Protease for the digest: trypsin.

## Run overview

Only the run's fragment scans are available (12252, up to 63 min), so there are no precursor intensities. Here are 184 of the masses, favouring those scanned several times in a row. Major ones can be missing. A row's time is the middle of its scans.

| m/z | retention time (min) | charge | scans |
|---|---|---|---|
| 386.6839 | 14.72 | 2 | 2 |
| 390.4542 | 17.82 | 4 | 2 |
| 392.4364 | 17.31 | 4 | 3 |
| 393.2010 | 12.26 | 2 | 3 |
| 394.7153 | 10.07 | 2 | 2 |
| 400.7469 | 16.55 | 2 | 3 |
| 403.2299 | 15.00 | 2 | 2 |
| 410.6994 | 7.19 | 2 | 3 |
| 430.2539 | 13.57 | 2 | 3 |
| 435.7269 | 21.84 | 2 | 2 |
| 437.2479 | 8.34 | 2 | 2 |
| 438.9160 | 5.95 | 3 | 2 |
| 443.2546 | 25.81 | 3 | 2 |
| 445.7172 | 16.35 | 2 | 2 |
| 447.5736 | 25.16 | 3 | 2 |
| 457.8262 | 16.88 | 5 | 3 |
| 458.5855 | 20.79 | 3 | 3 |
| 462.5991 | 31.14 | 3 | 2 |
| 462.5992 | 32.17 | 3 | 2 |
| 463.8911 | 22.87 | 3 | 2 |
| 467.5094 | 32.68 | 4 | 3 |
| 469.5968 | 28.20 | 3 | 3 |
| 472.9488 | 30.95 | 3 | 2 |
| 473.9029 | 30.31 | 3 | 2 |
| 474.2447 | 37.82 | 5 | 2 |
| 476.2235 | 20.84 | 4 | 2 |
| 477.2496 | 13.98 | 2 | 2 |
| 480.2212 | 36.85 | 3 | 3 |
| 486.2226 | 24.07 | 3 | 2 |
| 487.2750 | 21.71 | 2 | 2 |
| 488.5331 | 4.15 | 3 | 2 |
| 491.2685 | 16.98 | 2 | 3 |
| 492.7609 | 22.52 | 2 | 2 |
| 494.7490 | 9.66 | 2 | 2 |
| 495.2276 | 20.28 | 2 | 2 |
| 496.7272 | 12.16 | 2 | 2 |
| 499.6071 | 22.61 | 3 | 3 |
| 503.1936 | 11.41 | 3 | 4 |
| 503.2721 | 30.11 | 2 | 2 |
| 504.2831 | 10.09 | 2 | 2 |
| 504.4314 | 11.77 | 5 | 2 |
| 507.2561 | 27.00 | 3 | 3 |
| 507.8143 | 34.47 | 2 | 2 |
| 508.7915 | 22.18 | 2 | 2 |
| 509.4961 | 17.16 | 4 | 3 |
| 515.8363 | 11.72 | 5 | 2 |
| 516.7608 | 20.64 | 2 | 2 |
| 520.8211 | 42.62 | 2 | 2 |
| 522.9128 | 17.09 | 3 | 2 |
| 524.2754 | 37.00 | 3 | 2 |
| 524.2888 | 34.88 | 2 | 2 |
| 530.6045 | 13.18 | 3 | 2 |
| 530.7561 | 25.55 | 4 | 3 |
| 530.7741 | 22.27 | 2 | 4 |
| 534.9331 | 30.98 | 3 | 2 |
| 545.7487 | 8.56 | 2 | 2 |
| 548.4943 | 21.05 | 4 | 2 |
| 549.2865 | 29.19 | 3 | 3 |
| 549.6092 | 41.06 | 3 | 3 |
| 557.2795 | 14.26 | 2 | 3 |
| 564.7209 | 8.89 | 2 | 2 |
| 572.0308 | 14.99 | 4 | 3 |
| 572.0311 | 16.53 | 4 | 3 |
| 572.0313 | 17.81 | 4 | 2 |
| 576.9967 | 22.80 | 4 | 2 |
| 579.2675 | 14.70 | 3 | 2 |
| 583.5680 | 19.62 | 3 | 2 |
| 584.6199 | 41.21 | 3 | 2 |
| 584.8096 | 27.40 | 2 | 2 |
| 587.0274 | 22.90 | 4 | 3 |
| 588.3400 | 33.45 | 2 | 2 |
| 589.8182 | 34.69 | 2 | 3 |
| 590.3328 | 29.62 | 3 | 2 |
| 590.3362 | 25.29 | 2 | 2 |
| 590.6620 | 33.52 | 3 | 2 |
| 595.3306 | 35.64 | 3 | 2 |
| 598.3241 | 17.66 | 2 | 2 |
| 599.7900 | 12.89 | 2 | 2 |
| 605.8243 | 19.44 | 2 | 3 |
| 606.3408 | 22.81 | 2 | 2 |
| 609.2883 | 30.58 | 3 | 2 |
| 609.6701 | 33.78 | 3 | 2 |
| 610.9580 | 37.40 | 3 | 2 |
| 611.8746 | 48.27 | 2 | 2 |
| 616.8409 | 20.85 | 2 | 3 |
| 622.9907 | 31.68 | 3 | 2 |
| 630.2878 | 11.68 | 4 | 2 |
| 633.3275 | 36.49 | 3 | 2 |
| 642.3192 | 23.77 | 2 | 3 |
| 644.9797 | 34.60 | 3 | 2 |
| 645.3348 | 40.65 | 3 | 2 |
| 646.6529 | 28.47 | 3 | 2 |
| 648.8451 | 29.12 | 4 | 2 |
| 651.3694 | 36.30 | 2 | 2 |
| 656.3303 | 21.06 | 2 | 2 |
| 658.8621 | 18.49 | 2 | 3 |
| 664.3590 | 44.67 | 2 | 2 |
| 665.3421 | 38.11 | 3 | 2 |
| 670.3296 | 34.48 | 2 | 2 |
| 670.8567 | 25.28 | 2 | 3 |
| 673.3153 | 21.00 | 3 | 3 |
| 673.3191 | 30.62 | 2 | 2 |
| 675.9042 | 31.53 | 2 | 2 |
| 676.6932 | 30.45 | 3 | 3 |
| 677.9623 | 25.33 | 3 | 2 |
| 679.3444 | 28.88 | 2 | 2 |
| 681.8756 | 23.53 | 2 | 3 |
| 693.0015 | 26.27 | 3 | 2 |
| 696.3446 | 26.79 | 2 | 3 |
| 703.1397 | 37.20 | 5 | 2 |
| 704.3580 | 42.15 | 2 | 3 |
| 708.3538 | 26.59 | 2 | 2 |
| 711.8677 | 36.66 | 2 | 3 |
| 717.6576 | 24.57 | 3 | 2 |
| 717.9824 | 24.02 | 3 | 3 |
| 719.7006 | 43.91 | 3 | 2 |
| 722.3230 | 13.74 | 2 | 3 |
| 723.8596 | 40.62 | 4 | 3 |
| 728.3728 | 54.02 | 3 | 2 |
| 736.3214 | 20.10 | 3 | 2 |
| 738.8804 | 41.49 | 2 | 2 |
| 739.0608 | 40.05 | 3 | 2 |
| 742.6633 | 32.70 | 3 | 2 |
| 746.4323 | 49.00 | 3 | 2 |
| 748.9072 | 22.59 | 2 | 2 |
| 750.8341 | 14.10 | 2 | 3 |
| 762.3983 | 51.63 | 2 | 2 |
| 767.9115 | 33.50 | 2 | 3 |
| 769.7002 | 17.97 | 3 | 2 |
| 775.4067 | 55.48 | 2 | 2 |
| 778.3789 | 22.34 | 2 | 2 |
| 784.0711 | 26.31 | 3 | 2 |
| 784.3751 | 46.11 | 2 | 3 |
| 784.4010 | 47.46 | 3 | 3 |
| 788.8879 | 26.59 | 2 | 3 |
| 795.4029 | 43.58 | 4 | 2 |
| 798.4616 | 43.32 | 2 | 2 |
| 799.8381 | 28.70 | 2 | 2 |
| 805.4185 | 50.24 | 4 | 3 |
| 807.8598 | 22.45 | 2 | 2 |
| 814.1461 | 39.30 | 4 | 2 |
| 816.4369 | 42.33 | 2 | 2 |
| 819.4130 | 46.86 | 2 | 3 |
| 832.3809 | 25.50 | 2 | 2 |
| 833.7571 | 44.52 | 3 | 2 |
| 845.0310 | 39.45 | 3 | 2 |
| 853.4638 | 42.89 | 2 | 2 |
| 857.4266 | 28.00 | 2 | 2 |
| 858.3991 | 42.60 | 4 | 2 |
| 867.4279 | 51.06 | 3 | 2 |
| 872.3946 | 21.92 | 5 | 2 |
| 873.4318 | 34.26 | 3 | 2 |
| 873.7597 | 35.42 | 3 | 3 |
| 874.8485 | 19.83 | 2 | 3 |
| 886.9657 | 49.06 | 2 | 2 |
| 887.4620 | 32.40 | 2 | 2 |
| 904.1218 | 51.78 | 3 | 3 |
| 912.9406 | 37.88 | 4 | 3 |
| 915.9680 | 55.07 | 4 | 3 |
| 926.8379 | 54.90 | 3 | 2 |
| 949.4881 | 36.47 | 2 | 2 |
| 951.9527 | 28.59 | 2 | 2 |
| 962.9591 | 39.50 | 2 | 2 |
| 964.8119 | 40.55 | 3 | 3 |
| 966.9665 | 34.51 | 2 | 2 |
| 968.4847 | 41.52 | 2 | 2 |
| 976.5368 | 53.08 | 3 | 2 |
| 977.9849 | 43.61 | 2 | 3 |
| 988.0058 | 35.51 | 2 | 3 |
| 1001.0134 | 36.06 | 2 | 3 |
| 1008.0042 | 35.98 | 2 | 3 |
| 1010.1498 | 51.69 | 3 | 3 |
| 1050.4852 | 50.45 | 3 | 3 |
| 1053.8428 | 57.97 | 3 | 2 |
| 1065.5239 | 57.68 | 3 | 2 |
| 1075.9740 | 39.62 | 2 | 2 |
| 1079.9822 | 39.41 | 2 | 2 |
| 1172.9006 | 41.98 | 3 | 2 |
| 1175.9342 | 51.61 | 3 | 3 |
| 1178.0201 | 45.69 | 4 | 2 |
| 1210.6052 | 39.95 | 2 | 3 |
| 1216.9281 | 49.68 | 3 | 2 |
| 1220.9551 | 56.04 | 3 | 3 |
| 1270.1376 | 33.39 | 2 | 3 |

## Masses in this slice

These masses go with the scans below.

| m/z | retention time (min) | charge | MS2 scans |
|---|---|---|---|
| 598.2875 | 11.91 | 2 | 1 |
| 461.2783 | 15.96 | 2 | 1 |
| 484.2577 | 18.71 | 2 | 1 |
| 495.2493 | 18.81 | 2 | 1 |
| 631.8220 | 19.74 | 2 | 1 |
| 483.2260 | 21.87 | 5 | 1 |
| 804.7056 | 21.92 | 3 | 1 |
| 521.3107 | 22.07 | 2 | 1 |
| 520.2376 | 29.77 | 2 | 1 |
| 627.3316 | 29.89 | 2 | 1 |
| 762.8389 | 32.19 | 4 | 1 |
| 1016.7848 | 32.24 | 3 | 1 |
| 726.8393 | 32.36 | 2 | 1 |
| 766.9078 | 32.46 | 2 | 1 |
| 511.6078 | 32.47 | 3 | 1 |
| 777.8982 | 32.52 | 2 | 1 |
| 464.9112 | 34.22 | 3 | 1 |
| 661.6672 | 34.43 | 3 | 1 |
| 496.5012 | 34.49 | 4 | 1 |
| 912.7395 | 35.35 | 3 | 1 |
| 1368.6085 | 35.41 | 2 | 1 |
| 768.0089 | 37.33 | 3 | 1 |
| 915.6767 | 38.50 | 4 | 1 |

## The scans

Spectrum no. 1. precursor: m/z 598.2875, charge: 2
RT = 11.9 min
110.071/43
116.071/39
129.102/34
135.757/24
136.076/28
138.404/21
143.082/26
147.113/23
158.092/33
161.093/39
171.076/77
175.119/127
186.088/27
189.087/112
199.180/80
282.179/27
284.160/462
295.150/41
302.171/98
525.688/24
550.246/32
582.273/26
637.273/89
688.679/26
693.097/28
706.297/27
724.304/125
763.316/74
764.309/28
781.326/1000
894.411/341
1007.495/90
Leading candidate: STLIGSSQSC(cam)R
Est. probability: 0.99
Explained peaks:
y1-NH3+	158.092
a2+	161.093
b2-H2O+	171.076
y1+	175.119
b2+	189.087
b3-H2O+	284.160
b3+	302.171
y4+	550.246
y5+	637.273
y6-H2O+	706.297
y6+	724.304
y7-H2O+	763.316
y7+	781.326
y8+	894.411
y9+	1007.495

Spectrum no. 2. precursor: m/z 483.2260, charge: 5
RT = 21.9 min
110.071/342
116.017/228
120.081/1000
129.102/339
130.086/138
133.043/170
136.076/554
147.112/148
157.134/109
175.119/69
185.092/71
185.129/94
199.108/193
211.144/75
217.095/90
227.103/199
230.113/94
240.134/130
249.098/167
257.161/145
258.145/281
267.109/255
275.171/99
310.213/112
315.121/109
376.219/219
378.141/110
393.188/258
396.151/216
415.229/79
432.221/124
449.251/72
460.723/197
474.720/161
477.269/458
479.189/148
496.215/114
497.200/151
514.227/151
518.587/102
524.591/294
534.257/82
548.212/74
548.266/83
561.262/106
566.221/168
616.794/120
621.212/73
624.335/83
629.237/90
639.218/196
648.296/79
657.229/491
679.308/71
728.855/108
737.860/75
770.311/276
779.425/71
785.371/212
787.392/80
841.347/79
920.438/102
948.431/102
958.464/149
Leading candidate: EHETC(cam)LAPELHHGNYFTTQK
Est. probability: 0.99
Explained peaks:
immonium H	110.071
immonium F	120.081
y1-H2O+	129.102
y1-NH3+	130.086
immonium C(cam)	133.043
immonium Y	136.076
y1+	147.112
int LA-CO	157.134
int LA	185.129
int PE-CO	199.108
int PE	227.103
int TQ	230.113
b2-H2O+	249.098
y2-H2O+	257.161
y2-NH3+	258.145
b2+	267.109
y2+	275.171
y3+	376.219
b3-H2O+	378.141
b3+	396.151
y4+	477.269
b4-H2O+	479.189
b4+	497.200
y13+++	524.591
y9++	548.266
y10++	616.794
y5+	624.335
a5+	629.237
b5-H2O+	639.218
b5+	657.229
y12-H2O++	728.855
y12++	737.860
b6+	770.311
y6+	787.392
b7+	841.347
y8+	958.464

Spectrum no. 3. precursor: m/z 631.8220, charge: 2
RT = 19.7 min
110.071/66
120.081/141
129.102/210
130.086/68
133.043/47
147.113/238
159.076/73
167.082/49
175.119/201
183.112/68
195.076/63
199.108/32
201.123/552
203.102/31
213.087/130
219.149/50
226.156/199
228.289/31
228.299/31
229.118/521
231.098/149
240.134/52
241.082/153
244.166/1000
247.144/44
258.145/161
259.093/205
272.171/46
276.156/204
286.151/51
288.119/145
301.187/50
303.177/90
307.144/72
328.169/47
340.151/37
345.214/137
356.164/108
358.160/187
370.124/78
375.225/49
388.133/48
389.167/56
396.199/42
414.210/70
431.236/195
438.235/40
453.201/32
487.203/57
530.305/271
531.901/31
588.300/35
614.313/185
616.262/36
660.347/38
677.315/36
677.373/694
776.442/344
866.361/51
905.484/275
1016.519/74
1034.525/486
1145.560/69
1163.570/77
Leading candidate: VEEEVFVQQR
Est. probability: 0.99
Explained peaks:
immonium F	120.081
y1+	175.119
a2+	201.123
int VF-CO	219.149
b2+	229.118
int EE-CO	231.098
int EE-H2O	241.082
int VF	247.144
int EE	259.093
y2-NH3+	286.151
y2+	303.177
b3-H2O+	340.151
b3+	358.160
int EEE-H2O	370.124
int EEE	388.133
y3-NH3+	414.210
y3+	431.236
b4+	487.203
y4+	530.305
y5-NH3+	660.347
y5+	677.373
y6+	776.442
y7+	905.484
y8-H2O+	1016.519
y8+	1034.525
y9-H2O+	1145.560
y9+	1163.570

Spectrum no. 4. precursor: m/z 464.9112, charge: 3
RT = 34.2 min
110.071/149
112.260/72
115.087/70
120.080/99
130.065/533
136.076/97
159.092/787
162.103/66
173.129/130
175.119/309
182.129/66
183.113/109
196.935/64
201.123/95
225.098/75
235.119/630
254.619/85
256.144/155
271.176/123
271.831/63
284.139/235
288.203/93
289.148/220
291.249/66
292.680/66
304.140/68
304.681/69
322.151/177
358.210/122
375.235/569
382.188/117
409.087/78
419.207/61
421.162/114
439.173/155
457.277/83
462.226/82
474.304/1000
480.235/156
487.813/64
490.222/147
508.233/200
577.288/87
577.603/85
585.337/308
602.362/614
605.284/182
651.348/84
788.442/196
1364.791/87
Leading candidate: PHSWPWQVSLR
Est. probability: 0.99
Explained peaks:
immonium H	110.071
immonium W	159.092
int SL-CO	173.129
y1+	175.119
int SL-H2O	183.113
int SL	201.123
int HS	225.098
b2+	235.119
b4++	254.619
int WP-CO	256.144
y2-NH3+	271.176
int WP	284.139
y2+	288.203
y5-H2O++	292.680
b3-H2O+	304.140
b3+	322.151
y3-NH3+	358.210
y3+	375.235
y4-NH3+	457.277
y4+	474.304
a4+	480.235
b4-H2O+	490.222
b4+	508.233
a5+	577.288
y5-NH3+	585.337
y5+	602.362
b5+	605.284
y6+	788.442

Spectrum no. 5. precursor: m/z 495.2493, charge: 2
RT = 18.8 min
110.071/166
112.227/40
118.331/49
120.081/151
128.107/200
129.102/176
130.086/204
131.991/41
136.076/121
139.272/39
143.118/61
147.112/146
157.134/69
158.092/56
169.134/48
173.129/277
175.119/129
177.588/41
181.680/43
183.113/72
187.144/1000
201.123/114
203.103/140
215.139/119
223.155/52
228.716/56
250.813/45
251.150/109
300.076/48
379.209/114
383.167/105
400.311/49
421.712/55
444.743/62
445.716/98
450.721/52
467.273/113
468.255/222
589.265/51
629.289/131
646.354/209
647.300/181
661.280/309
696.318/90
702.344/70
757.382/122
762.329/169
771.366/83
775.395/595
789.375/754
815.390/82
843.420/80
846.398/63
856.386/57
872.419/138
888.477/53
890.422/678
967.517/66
Leading candidate: VTSLSEGFK plus a sodium ion in place of a proton (+21.982 Da), site not determined
Est. probability: 0.90
Explained peaks:
immonium F	120.081
y1-H2O+	129.102
y1-NH3+	130.086
y1+	147.112
a2+	173.129
b2-H2O+	183.113
b2+	201.123
y8++	445.716
y5+	589.265
b7+	696.318
y6+	702.344
y7-H2O+	771.366
y7+	789.375
y8-H2O+	872.419
y8+	890.422

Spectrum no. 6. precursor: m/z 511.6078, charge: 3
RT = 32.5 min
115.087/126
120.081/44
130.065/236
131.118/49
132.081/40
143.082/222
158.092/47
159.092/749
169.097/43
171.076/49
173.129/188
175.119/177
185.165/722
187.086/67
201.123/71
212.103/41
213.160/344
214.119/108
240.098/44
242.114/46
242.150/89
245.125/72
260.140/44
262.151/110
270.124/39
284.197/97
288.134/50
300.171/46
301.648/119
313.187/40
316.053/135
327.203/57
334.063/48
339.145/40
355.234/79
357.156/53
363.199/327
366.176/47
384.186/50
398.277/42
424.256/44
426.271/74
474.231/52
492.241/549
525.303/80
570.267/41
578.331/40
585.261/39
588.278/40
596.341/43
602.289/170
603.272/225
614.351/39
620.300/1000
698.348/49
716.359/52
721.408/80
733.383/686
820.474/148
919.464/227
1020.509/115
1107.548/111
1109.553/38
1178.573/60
Leading candidate: LVAAASTWLQETSR
Est. probability: 0.99
Explained peaks:
int AA-CO	115.087
int AA	143.082
y1-NH3+	158.092
immonium W	159.092
y1+	175.119
a2+	185.165
b2+	213.160
int AAA	214.119
int LQ	242.150
y2-NH3+	245.125
int TW-CO	260.140
y2+	262.151
int TW-H2O	270.124
b3+	284.197
int TW	288.134
int WL	300.171
y5-H2O++	301.648
int VAAA	313.187
b4+	355.234
y3+	363.199
a5+	398.277
b5+	426.271
y4-H2O+	474.231
y4+	492.241
b7-H2O+	596.341
y5-H2O+	602.289
y5-NH3+	603.272
b7+	614.351
y5+	620.300
y6-NH3+	716.359
y6+	733.383
y7+	919.464
y8+	1020.509
y9+	1107.548
y10+	1178.573

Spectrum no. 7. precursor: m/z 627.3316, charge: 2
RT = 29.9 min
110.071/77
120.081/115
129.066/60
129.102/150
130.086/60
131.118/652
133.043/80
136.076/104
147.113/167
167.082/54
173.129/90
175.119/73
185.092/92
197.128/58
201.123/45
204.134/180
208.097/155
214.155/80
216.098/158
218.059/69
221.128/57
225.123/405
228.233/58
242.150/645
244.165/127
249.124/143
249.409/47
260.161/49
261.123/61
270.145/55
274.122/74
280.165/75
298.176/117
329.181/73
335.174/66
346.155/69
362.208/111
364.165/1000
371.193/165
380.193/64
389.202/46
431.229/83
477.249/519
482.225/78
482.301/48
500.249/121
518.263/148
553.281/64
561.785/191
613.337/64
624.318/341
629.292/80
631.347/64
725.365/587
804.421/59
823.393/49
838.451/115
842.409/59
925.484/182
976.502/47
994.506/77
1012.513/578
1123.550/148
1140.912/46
Leading candidate: IQSSITFLC(cam)GK
Est. probability: 0.99
Explained peaks:
immonium F	120.081
y1-H2O+	129.102
y1-NH3+	130.086
immonium C(cam)	133.043
y1+	147.113
int SI-CO	173.129
int SI	201.123
y2+	204.134
a2+	214.155
int QS	216.098
int C(cam)G	218.059
int TF-CO	221.128
b2-NH3+	225.123
b2+	242.150
int TF	249.124
int LC(cam)	274.122
b3+	329.181
y3-H2O+	346.155
int ITF	362.208
y3+	364.165
int SSIT	389.202
y4+	477.249
y10-H2O++	561.785
y5+	624.318
y6+	725.365
y7+	838.451
y8+	925.484
y9-H2O+	994.506
y9+	1012.513
y10-NH3+	1123.550

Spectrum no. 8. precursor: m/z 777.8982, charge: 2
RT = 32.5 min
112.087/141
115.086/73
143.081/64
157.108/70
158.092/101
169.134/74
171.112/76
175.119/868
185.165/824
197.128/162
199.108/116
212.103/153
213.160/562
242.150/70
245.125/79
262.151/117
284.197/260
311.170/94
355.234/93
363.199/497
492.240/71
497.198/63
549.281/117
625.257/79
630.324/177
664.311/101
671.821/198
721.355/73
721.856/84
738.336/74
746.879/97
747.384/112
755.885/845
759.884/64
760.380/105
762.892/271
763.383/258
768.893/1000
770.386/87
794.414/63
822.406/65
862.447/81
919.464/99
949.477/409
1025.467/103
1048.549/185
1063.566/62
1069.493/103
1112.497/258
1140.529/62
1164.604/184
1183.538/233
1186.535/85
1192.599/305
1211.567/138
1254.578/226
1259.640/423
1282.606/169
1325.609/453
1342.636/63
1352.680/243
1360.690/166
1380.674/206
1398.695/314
Leading candidate: no reliable match

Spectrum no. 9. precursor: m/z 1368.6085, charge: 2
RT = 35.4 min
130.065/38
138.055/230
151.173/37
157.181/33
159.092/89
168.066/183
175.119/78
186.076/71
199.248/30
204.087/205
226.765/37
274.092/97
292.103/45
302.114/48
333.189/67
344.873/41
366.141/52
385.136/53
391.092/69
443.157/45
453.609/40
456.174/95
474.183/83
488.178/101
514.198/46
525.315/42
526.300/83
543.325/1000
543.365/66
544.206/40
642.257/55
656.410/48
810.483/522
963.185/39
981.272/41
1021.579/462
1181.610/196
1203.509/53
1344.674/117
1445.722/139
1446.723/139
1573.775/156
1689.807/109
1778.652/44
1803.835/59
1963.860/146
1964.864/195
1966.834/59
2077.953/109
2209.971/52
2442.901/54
Leading candidate: WDGETAIC(cam)DDGATYC(cam)PNPGIPLGTR
Est. probability: 0.99
Explained peaks:
immonium W	159.092
y1+	175.119
b2+	302.114
y3+	333.189
int C(cam)DD	391.092
b4+	488.178
y5-H2O+	525.315
y5-NH3+	526.300
y5+	543.325
b6-H2O+	642.257
y6+	656.410
y8+	810.483
y10+	1021.579
y11+	1181.610
y12+	1344.674
y13+	1445.722
y13+ iso1	1446.723
y15+	1573.775
y17+	1803.835
y18+	1963.860
y18+ iso1	1964.864

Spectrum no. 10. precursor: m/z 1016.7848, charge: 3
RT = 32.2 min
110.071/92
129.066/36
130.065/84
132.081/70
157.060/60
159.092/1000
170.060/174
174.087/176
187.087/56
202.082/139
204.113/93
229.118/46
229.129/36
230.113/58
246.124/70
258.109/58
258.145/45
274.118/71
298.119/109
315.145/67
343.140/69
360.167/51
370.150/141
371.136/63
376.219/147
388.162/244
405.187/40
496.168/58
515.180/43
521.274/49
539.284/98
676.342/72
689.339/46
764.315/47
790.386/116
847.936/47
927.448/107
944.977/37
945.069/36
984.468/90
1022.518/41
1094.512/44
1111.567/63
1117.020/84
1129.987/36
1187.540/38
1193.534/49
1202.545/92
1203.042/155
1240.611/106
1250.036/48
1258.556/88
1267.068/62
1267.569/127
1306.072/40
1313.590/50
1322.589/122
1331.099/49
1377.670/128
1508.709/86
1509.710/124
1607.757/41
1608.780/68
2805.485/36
Leading candidate: NSWQEGDTYTC(cam)VVMHEALHNHYTQK
Est. probability: 0.99
Explained peaks:
immonium H	110.071
immonium W	159.092
a2+	174.087
b2+	202.082
int TQ	230.113
int SW-CO	246.124
int QE	258.109
y2-NH3+	258.145
int SW	274.118
int WQ	315.145
a3+	360.167
b3-H2O+	370.150
b3-NH3+	371.136
y3+	376.219
b3+	388.162
y4-H2O+	521.274
y4+	539.284
y5+	676.342
y11++	689.339
y6+	790.386
y7+	927.448
y16++	984.468
y8-H2O+	1022.518
y9+	1111.567
b19++	1129.987
y20-H2O++	1193.534
y20++	1202.545
y20++ iso1	1203.042
y10+	1240.611
y21-NH3++	1258.556
y21++	1267.068
y21++ iso1	1267.569
y22-NH3++	1322.589
y22++	1331.099
y11+	1377.670
y12+	1508.709
y12+ iso1	1509.710

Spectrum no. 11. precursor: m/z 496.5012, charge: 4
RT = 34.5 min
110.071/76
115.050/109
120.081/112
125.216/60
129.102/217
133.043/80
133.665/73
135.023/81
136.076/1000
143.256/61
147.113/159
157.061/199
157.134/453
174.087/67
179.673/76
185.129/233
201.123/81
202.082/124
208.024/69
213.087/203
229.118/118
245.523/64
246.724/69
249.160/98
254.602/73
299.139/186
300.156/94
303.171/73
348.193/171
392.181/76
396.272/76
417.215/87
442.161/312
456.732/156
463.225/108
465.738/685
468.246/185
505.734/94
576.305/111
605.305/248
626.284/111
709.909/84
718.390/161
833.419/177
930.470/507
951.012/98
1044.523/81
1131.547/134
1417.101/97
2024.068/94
Leading candidate: ALYYDLISNPDIHGTYK
Est. probability: 0.99
Explained peaks:
immonium H	110.071
y1-H2O+	129.102
immonium Y	136.076
y1+	147.113
a2+	157.134
int SN-CO	174.087
b2+	185.129
int IS	201.123
int SN	202.082
int PD	213.087
int DL	229.118
b3+	348.193
int YDL	392.181
y7++	417.215
int YYD	442.161
y8-H2O++	456.732
y8++	465.738
y4+	468.246
y5+	605.305
b5+	626.284
y6+	718.390
y7+	833.419
y8+	930.470
y9+	1044.523
y10+	1131.547

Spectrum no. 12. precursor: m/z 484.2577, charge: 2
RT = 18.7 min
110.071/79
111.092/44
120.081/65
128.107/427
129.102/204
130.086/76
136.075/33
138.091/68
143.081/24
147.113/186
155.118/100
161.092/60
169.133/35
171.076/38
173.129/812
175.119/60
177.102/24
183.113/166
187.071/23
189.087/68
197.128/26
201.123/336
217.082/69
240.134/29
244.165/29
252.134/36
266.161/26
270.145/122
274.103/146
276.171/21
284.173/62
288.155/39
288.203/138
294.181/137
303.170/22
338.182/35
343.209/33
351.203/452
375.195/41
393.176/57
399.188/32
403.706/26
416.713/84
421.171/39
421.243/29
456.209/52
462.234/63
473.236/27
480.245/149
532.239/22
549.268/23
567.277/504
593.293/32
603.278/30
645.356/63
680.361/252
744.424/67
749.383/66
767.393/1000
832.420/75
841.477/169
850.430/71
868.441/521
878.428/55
Compared with scan 5, the neutral mass is about 21.98 Da lighter. Shared peaks include that scan's b2+ and y1+. Shifted by that mass: that scan's y5+ to 567.277, y6+ to 680.361, y7+ to 767.393, y8+ to 868.441.
Leading candidate: VTSLSEGFK
Est. probability: 0.99
Explained peaks:
immonium F	120.081
y1-H2O+	129.102
y1-NH3+	130.086
y1+	147.113
int TS-CO	161.092
int TS-H2O	171.076
a2+	173.129
b2-H2O+	183.113
int EG	187.071
int TS	189.087
b2+	201.123
int SE	217.082
b3-H2O+	270.145
int SEG	274.103
y2-H2O+	276.171
b3+	288.155
y2+	294.181
y3+	351.203
y7-H2O++	375.195
int SEGF	421.171
y4-H2O+	462.234
y4+	480.245
y5-H2O+	549.268
y5+	567.277
y6+	680.361
y7-H2O+	749.383
y7+	767.393
y8-H2O+	850.430
y8+	868.441

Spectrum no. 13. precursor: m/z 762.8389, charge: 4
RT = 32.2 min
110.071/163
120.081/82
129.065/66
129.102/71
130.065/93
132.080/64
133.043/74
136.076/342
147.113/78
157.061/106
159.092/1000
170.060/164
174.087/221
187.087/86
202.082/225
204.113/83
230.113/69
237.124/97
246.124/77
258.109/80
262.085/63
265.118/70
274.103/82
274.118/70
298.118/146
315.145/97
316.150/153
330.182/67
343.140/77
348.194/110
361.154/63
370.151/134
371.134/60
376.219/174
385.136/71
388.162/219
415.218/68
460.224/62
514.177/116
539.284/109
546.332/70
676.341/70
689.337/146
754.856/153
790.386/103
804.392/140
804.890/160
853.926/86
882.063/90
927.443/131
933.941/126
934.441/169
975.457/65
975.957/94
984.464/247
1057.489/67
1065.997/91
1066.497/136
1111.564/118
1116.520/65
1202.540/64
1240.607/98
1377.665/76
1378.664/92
Same neutral mass as scan 10, at another charge and at about the same time. Shared peaks include scan 10's y6+, y7+, y9+, y10+, y11+, y11++, y16++ and y20++.
Leading candidate: NSWQEGDTYTC(cam)VVMHEALHNHYTQK
Est. probability: 0.99
Explained peaks:
immonium H	110.071
y1-H2O+	129.102
immonium C(cam)	133.043
immonium Y	136.076
y1+	147.113
immonium W	159.092
a2+	174.087
b2+	202.082
int TQ	230.113
int TY-CO	237.124
int SW-CO	246.124
int QE	258.109
int TC(cam)	262.085
int TY	265.118
int GDT	274.103
int SW	274.118
int WQ	315.145
int VVM	330.182
int TC(cam)V	361.154
b3-H2O+	370.151
b3-NH3+	371.134
y3+	376.219
b3+	388.162
int TC(cam)VV	460.224
y4+	539.284
y5+	676.341
y11++	689.337
y12++	754.856
y6+	790.386
y13++	804.392
y13++ iso1	804.890
y14++	853.926
y7+	927.443
y15++	933.941
y15++ iso1	934.441
y16-H2O++	975.457
y16-NH3++	975.957
y16++	984.464
y17-NH3++	1057.489
y17++	1065.997
y17++ iso1	1066.497
y9+	1111.564
y18++	1116.520
y20++	1202.540
y10+	1240.607
y11+	1377.665
y11+ iso1	1378.664

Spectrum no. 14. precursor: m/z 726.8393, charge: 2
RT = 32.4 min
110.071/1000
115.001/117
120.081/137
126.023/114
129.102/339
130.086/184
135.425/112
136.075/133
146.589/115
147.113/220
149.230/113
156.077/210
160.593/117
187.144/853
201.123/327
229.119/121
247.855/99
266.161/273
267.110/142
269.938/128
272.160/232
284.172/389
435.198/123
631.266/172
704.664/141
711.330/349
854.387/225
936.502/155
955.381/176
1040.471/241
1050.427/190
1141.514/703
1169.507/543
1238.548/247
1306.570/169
Leading candidate: unassigned

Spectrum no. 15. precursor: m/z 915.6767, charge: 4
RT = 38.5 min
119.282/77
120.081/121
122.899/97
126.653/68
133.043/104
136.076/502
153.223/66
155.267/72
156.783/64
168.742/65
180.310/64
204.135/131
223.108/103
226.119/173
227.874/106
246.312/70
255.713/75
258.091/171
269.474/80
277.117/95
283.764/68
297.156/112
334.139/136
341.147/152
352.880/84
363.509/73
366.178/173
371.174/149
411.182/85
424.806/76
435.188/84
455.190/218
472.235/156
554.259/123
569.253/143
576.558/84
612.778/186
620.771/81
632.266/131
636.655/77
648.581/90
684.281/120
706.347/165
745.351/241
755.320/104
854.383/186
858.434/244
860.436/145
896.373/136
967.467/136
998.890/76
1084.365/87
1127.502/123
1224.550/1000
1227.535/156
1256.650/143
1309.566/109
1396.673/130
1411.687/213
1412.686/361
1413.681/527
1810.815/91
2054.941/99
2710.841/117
Leading candidate: LDHGQDTEVDGAAC(cam)AGLVQPQASIPC(cam)IVADC(cam)AYR isolated at M+2
Est. probability: 0.90
Explained peaks:
immonium C(cam)	133.043
immonium Y	136.076
int PQA	297.156
b3+	366.178
int IPC(cam)	371.174
y4+	569.253
y10++	612.778
y5+	684.281
y6+	755.320
y7+	854.383
b8+	896.373
y8+	967.467
y9+	1127.502
y10+	1224.550
b13+	1309.566

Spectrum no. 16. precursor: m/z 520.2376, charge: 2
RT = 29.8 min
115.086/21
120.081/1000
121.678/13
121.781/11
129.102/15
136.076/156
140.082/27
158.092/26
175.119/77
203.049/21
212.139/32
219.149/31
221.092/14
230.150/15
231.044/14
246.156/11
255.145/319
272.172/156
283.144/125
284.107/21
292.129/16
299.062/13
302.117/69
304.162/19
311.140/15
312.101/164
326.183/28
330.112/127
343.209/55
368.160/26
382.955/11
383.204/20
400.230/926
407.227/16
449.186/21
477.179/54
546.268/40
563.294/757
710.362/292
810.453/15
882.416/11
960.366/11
Leading candidate: C(pyrocam)SVFYGAPR
Est. probability: 0.75
Explained peaks:
immonium F	120.081
immonium Y	136.076
y1-NH3+	158.092
y1+	175.119
a2+	203.049
int YG	221.092
b2+	231.044
y2-NH3+	255.145
y2+	272.172
int FY-CO	283.144
int YGA	292.129
a3+	302.117
int FY	311.140
b3-H2O+	312.101
y3-NH3+	326.183
b3+	330.112
y3+	343.209
int FYG	368.160
y4-NH3+	383.204
y4+	400.230
a4+	449.186
b4+	477.179
y5-NH3+	546.268
y5+	563.294
y6+	710.362

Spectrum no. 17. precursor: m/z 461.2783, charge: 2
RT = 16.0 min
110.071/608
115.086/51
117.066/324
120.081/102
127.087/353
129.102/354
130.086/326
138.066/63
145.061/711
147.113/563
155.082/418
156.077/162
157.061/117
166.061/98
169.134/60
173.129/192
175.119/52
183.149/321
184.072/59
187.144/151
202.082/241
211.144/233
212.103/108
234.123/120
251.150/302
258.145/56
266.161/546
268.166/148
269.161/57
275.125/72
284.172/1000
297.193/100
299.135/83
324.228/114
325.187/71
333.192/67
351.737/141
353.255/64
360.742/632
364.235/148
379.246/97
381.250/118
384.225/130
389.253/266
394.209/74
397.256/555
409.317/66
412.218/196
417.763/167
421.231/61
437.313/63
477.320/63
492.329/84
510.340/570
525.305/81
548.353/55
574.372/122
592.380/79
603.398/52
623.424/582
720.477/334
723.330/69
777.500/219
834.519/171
Leading candidate: SGGPLIIHK
Est. probability: 0.99
Explained peaks:
immonium H	110.071
a2+	117.066
int GP-CO	127.087
y1-H2O+	129.102
y1-NH3+	130.086
b2+	145.061
y1+	147.113
int GP	155.082
int PL-CO	183.149
b3-H2O+	184.072
b3+	202.082
int PL	211.144
int GGP	212.103
int IH	251.150
y2-H2O+	266.161
int GPL	268.166
y2+	284.172
b4+	299.135
int PLI	324.228
int GGPL	325.187
y6++	360.742
int IIH	364.235
y3-H2O+	379.246
int GPLI	381.250
a5+	384.225
y7++	389.253
b5-H2O+	394.209
y3+	397.256
b5+	412.218
y8++	417.763
int PLII	437.313
int LIIH	477.320
y4-H2O+	492.329
y4+	510.340
b6+	525.305
int PLIIH	574.372
y5+	623.424
y6+	720.477
y7+	777.500
y8+	834.519

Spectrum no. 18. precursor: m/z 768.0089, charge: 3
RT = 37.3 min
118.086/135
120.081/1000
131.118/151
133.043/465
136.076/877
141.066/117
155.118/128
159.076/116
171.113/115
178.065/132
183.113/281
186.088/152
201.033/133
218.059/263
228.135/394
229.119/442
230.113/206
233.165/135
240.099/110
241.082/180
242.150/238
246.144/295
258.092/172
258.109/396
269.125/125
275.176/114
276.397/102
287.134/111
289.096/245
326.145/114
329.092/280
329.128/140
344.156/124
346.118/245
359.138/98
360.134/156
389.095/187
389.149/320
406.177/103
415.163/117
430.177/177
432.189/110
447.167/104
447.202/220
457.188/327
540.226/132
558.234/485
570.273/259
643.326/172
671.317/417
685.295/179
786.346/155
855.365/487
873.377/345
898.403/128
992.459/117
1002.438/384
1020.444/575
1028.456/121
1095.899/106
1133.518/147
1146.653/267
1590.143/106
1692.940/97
Leading candidate: TPC(cam)AQLN(deam)SFLQEYGTQGC(cam)QV
Est. probability: 0.99
Explained peaks:
y1+	118.086
immonium F	120.081
immonium C(cam)	133.043
immonium Y	136.076
int GT-H2O	141.066
int GT	159.076
a2+	171.113
int QG	186.088
int GC(cam)	218.059
y2-H2O+	228.135
y2-NH3+	229.119
int TQ	230.113
int QE-H2O	240.099
int QL	242.150
y2+	246.144
int PC(cam)	258.092
int QE	258.109
int GTQ-H2O	269.125
int GTQ	287.134
int C(cam)Q	289.096
int PC(cam)A	329.128
int GTQG	344.156
int QGC(cam)	346.118
b3+	359.138
int C(cam)AQ	360.134
y3-NH3+	389.149
y3+	406.177
b4+	430.177
int TQGC(cam)	447.167
int PC(cam)AQ	457.188
b5-H2O+	540.226
b5+	558.234
int PC(cam)AQL	570.273
a6+	643.326
b6+	671.317
int PC(cam)AQLN(deam)	685.295
b7+	786.346
b8-H2O+	855.365
b8+	873.377
b9-H2O+	1002.438
b9+	1020.444
b10+	1133.518

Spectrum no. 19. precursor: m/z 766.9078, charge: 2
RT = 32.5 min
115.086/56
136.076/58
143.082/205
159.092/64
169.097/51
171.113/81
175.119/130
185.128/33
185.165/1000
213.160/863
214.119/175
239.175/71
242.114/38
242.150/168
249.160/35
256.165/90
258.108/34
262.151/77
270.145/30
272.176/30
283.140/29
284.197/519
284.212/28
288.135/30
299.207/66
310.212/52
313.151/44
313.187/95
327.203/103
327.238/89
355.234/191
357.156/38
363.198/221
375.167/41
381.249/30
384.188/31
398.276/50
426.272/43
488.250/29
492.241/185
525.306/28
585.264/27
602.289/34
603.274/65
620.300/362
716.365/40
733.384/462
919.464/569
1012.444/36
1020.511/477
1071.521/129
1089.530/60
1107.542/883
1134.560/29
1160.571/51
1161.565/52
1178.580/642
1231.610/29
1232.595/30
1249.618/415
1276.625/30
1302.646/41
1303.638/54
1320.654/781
Same neutral mass as scan 6, at another charge and at about the same time. The peaks in common include scan 6's y3+, y4+, y5+, y6+, y7+, y8+, y9+ and y10+.
Leading candidate: LVAAASTWLQETSR
Est. probability: 0.99
Explained peaks:
int AA-CO	115.086
int AA	143.082
immonium W	159.092
int VA	171.113
y1+	175.119
a2+	185.165
b2+	213.160
int AAA	214.119
int LQ	242.150
int QE	258.108
y2+	262.151
b3+	284.197
int TW	288.135
int VAAA	313.187
a4+	327.238
b4+	355.234
int STW-H2O	357.156
y3+	363.198
int STW	375.167
a5+	398.276
b5+	426.272
int STWL	488.250
y4+	492.241
y5-H2O+	602.289
y5-NH3+	603.274
y5+	620.300
y6+	733.384
y7+	919.464
y8+	1020.511
y9-H2O+	1089.530
y9+	1107.542
y10-H2O+	1160.571
y10-H2O+ iso1	1161.565
y10+	1178.580
y11-H2O+	1231.610
y11-NH3+	1232.595
y11+	1249.618
y12-H2O+	1302.646
y12-NH3+	1303.638
y12+	1320.654

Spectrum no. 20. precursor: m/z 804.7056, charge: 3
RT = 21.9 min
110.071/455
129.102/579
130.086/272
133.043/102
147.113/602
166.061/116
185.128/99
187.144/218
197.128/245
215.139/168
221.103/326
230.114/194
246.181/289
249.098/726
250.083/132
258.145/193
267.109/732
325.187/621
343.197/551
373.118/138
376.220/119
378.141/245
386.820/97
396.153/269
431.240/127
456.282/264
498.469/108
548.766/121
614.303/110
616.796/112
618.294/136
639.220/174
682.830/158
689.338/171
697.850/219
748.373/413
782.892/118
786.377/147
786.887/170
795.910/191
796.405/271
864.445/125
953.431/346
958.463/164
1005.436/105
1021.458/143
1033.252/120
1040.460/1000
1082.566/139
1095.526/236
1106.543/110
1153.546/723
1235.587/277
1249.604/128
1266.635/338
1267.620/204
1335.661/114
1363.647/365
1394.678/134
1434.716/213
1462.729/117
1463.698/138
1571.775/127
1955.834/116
Same neutral mass as scan 2, at another charge and at about the same time. The peaks in common include scan 2's b2+, b3+, y1+, y3+, y8+ and y10++.
Leading candidate: EHETC(cam)LAPELHHGNYFTTQK
Est. probability: 0.90
Explained peaks:
immonium H	110.071
y1-H2O+	129.102
y1-NH3+	130.086
immonium C(cam)	133.043
y1+	147.113
y2-NH3+	258.145
b2+	267.109
y3+	376.220
b3-H2O+	378.141
b3+	396.153
int PELHH	614.303
y10++	616.796
b5-H2O+	639.220
y13++	786.377
y8+	958.463
y9+	1095.526
y13+	1571.775

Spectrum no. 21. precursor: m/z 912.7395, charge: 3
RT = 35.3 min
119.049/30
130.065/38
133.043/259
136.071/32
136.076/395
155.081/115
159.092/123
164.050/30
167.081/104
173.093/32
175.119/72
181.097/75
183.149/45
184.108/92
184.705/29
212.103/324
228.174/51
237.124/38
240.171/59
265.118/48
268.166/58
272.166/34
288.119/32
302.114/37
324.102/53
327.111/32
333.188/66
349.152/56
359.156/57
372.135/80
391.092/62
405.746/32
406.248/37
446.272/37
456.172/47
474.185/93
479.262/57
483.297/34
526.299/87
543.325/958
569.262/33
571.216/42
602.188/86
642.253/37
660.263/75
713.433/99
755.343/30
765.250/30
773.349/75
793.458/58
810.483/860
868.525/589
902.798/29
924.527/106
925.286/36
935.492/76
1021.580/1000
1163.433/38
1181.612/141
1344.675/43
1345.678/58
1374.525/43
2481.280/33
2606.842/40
Same neutral mass as scan 9, in a different charge state and at about the same time. The peaks in common include scan 9's b2+, y1+, y3+, y5+, y8+, y10+, y11+ and y12+.
Leading candidate: WDGETAIC(cam)DDGATYC(cam)PNPGIPLGTR
Est. probability: 0.99
Explained peaks:
immonium C(cam)	133.043
immonium Y	136.076
int PG	155.081
immonium W	159.092
int TA	173.093
y1+	175.119
int PN-CO	184.108
int PN	212.103
int TY-CO	237.124
int TY	265.118
int PGI	268.166
y5++	272.166
int GET	288.119
b2+	302.114
int YC(cam)	324.102
y3+	333.188
int GETA	359.156
int C(cam)PN	372.135
int C(cam)DD	391.092
y8++	405.746
y4+	446.272
int PNPGI	479.262
y5-NH3+	526.299
y5+	543.325
b5-H2O+	571.216
b6-H2O+	642.253
b6+	660.263
y7+	713.433
b7-H2O+	755.343
b7+	773.349
y8-NH3+	793.458
y8+	810.483
y9+	924.527
y10+	1021.580
b10+	1163.433
y11+	1181.612
y12+	1344.675
y12+ iso1	1345.678
b13-H2O+	1374.525

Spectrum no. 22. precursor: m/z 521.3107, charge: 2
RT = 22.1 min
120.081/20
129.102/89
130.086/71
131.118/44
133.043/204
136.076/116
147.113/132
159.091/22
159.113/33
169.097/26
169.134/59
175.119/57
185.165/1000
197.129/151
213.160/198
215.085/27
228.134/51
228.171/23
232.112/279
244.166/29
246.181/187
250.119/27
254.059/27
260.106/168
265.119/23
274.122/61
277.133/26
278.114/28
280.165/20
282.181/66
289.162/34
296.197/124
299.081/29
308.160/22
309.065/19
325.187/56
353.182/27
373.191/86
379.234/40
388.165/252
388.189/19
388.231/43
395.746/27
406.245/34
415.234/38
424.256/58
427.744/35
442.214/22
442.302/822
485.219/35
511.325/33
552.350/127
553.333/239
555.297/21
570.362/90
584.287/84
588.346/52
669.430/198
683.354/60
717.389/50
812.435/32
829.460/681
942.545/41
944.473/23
Leading candidate: VIC(cam)VQPVVK
Est. probability: 0.99
Explained peaks:
y1-H2O+	129.102
y1-NH3+	130.086
immonium C(cam)	133.043
y1+	147.113
int PV-CO	169.134
a2+	185.165
int PV	197.129
b2+	213.160
int VQ	228.134
y2-H2O+	228.171
int C(cam)V-CO	232.112
y2+	246.181
int C(cam)V	260.106
int IC(cam)	274.122
int PVV	296.197
int VQP	325.187
b3+	373.191
int C(cam)VQ	388.165
y7++	415.234
int VQPV	424.256
y4+	442.302
int C(cam)VQP	485.219
y5-NH3+	553.333
y5+	570.362
y6+	669.430
y7-NH3+	812.435
y7+	829.460
y8+	942.545

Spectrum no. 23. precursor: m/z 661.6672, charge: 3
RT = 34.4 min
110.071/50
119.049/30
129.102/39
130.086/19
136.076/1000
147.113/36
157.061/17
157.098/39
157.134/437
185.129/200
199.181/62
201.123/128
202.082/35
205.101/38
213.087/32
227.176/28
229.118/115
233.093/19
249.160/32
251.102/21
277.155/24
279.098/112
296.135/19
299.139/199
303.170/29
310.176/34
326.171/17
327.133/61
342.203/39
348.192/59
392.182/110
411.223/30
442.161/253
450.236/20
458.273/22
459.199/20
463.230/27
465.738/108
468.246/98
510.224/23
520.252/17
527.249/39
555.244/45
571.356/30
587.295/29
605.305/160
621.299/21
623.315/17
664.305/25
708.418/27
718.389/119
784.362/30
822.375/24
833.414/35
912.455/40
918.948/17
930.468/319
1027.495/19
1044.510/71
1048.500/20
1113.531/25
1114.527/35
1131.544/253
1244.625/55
Same neutral mass as scan 11, at another charge and at about the same time. The peaks in common include that scan's y4+, y5+, y6+, y7+, y8+, y8++, y9+ and y10+.
Leading candidate: ALYYDLISNPDIHGTYK
Est. probability: 0.99
Explained peaks:
immonium H	110.071
y1-H2O+	129.102
y1-NH3+	130.086
immonium Y	136.076
y1+	147.113
a2+	157.134
b2+	185.129
int LI-CO	199.181
int IS	201.123
int SN	202.082
int PD	213.087
int LI	227.176
int DL	229.118
int LY-CO	249.160
int YD-CO	251.102
int LY	277.155
int YD	279.098
int HGT	296.135
int YY-CO	299.139
y2+	310.176
int PDI	326.171
int YY	327.133
int DLI	342.203
b3+	348.192
int YDL	392.182
y3+	411.223
int YYD	442.161
y4-H2O+	450.236
int HGTY	459.199
int PDIH	463.230
y8++	465.738
y4+	468.246
int PDIHG	520.252
int LYYD	555.244
y5-H2O+	587.295
y5+	605.305
int PDIHGT	621.299
y6+	718.389
y7+	833.414
y8-H2O+	912.455
b16++	918.948
y8+	930.468
y9+	1044.510
y10-H2O+	1113.531
y10-NH3+	1114.527
y10+	1131.544
y11+	1244.625

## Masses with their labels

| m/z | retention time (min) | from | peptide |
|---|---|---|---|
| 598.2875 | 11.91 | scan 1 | STLIGSSQSC(cam)R |
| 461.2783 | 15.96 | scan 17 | SGGPLIIHK |
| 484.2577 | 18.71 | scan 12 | VTSLSEGFK |
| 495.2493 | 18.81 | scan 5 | VTSLSEGFK with a sodium ion in place of a proton (+21.982 Da) (unlocalised) |
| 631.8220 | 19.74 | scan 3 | VEEEVFVQQR |
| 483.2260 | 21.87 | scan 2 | EHETC(cam)LAPELHHGNYFTTQK |
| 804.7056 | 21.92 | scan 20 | EHETC(cam)LAPELHHGNYFTTQK |
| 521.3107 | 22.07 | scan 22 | VIC(cam)VQPVVK |
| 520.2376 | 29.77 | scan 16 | C(pyrocam)SVFYGAPR (uncertain) |
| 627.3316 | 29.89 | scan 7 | IQSSITFLC(cam)GK |
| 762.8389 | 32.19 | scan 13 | NSWQEGDTYTC(cam)VVMHEALHNHYTQK |
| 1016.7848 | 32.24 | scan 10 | NSWQEGDTYTC(cam)VVMHEALHNHYTQK |
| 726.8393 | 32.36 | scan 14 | no label |
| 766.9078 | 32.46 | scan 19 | LVAAASTWLQETSR |
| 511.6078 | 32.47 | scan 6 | LVAAASTWLQETSR |
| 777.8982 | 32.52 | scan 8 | no label |
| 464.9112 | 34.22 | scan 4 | PHSWPWQVSLR |
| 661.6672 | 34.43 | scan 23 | ALYYDLISNPDIHGTYK |
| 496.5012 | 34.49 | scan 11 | ALYYDLISNPDIHGTYK |
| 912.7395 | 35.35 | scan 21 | WDGETAIC(cam)DDGATYC(cam)PNPGIPLGTR |
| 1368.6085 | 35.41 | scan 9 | WDGETAIC(cam)DDGATYC(cam)PNPGIPLGTR |
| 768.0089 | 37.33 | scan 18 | TPC(cam)AQLN(deam)SFLQEYGTQGC(cam)QV |
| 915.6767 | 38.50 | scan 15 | LDHGQDTEVDGAAC(cam)AGLVQPQASIPC(cam)IVADC(cam)AYR isolated at M+2 |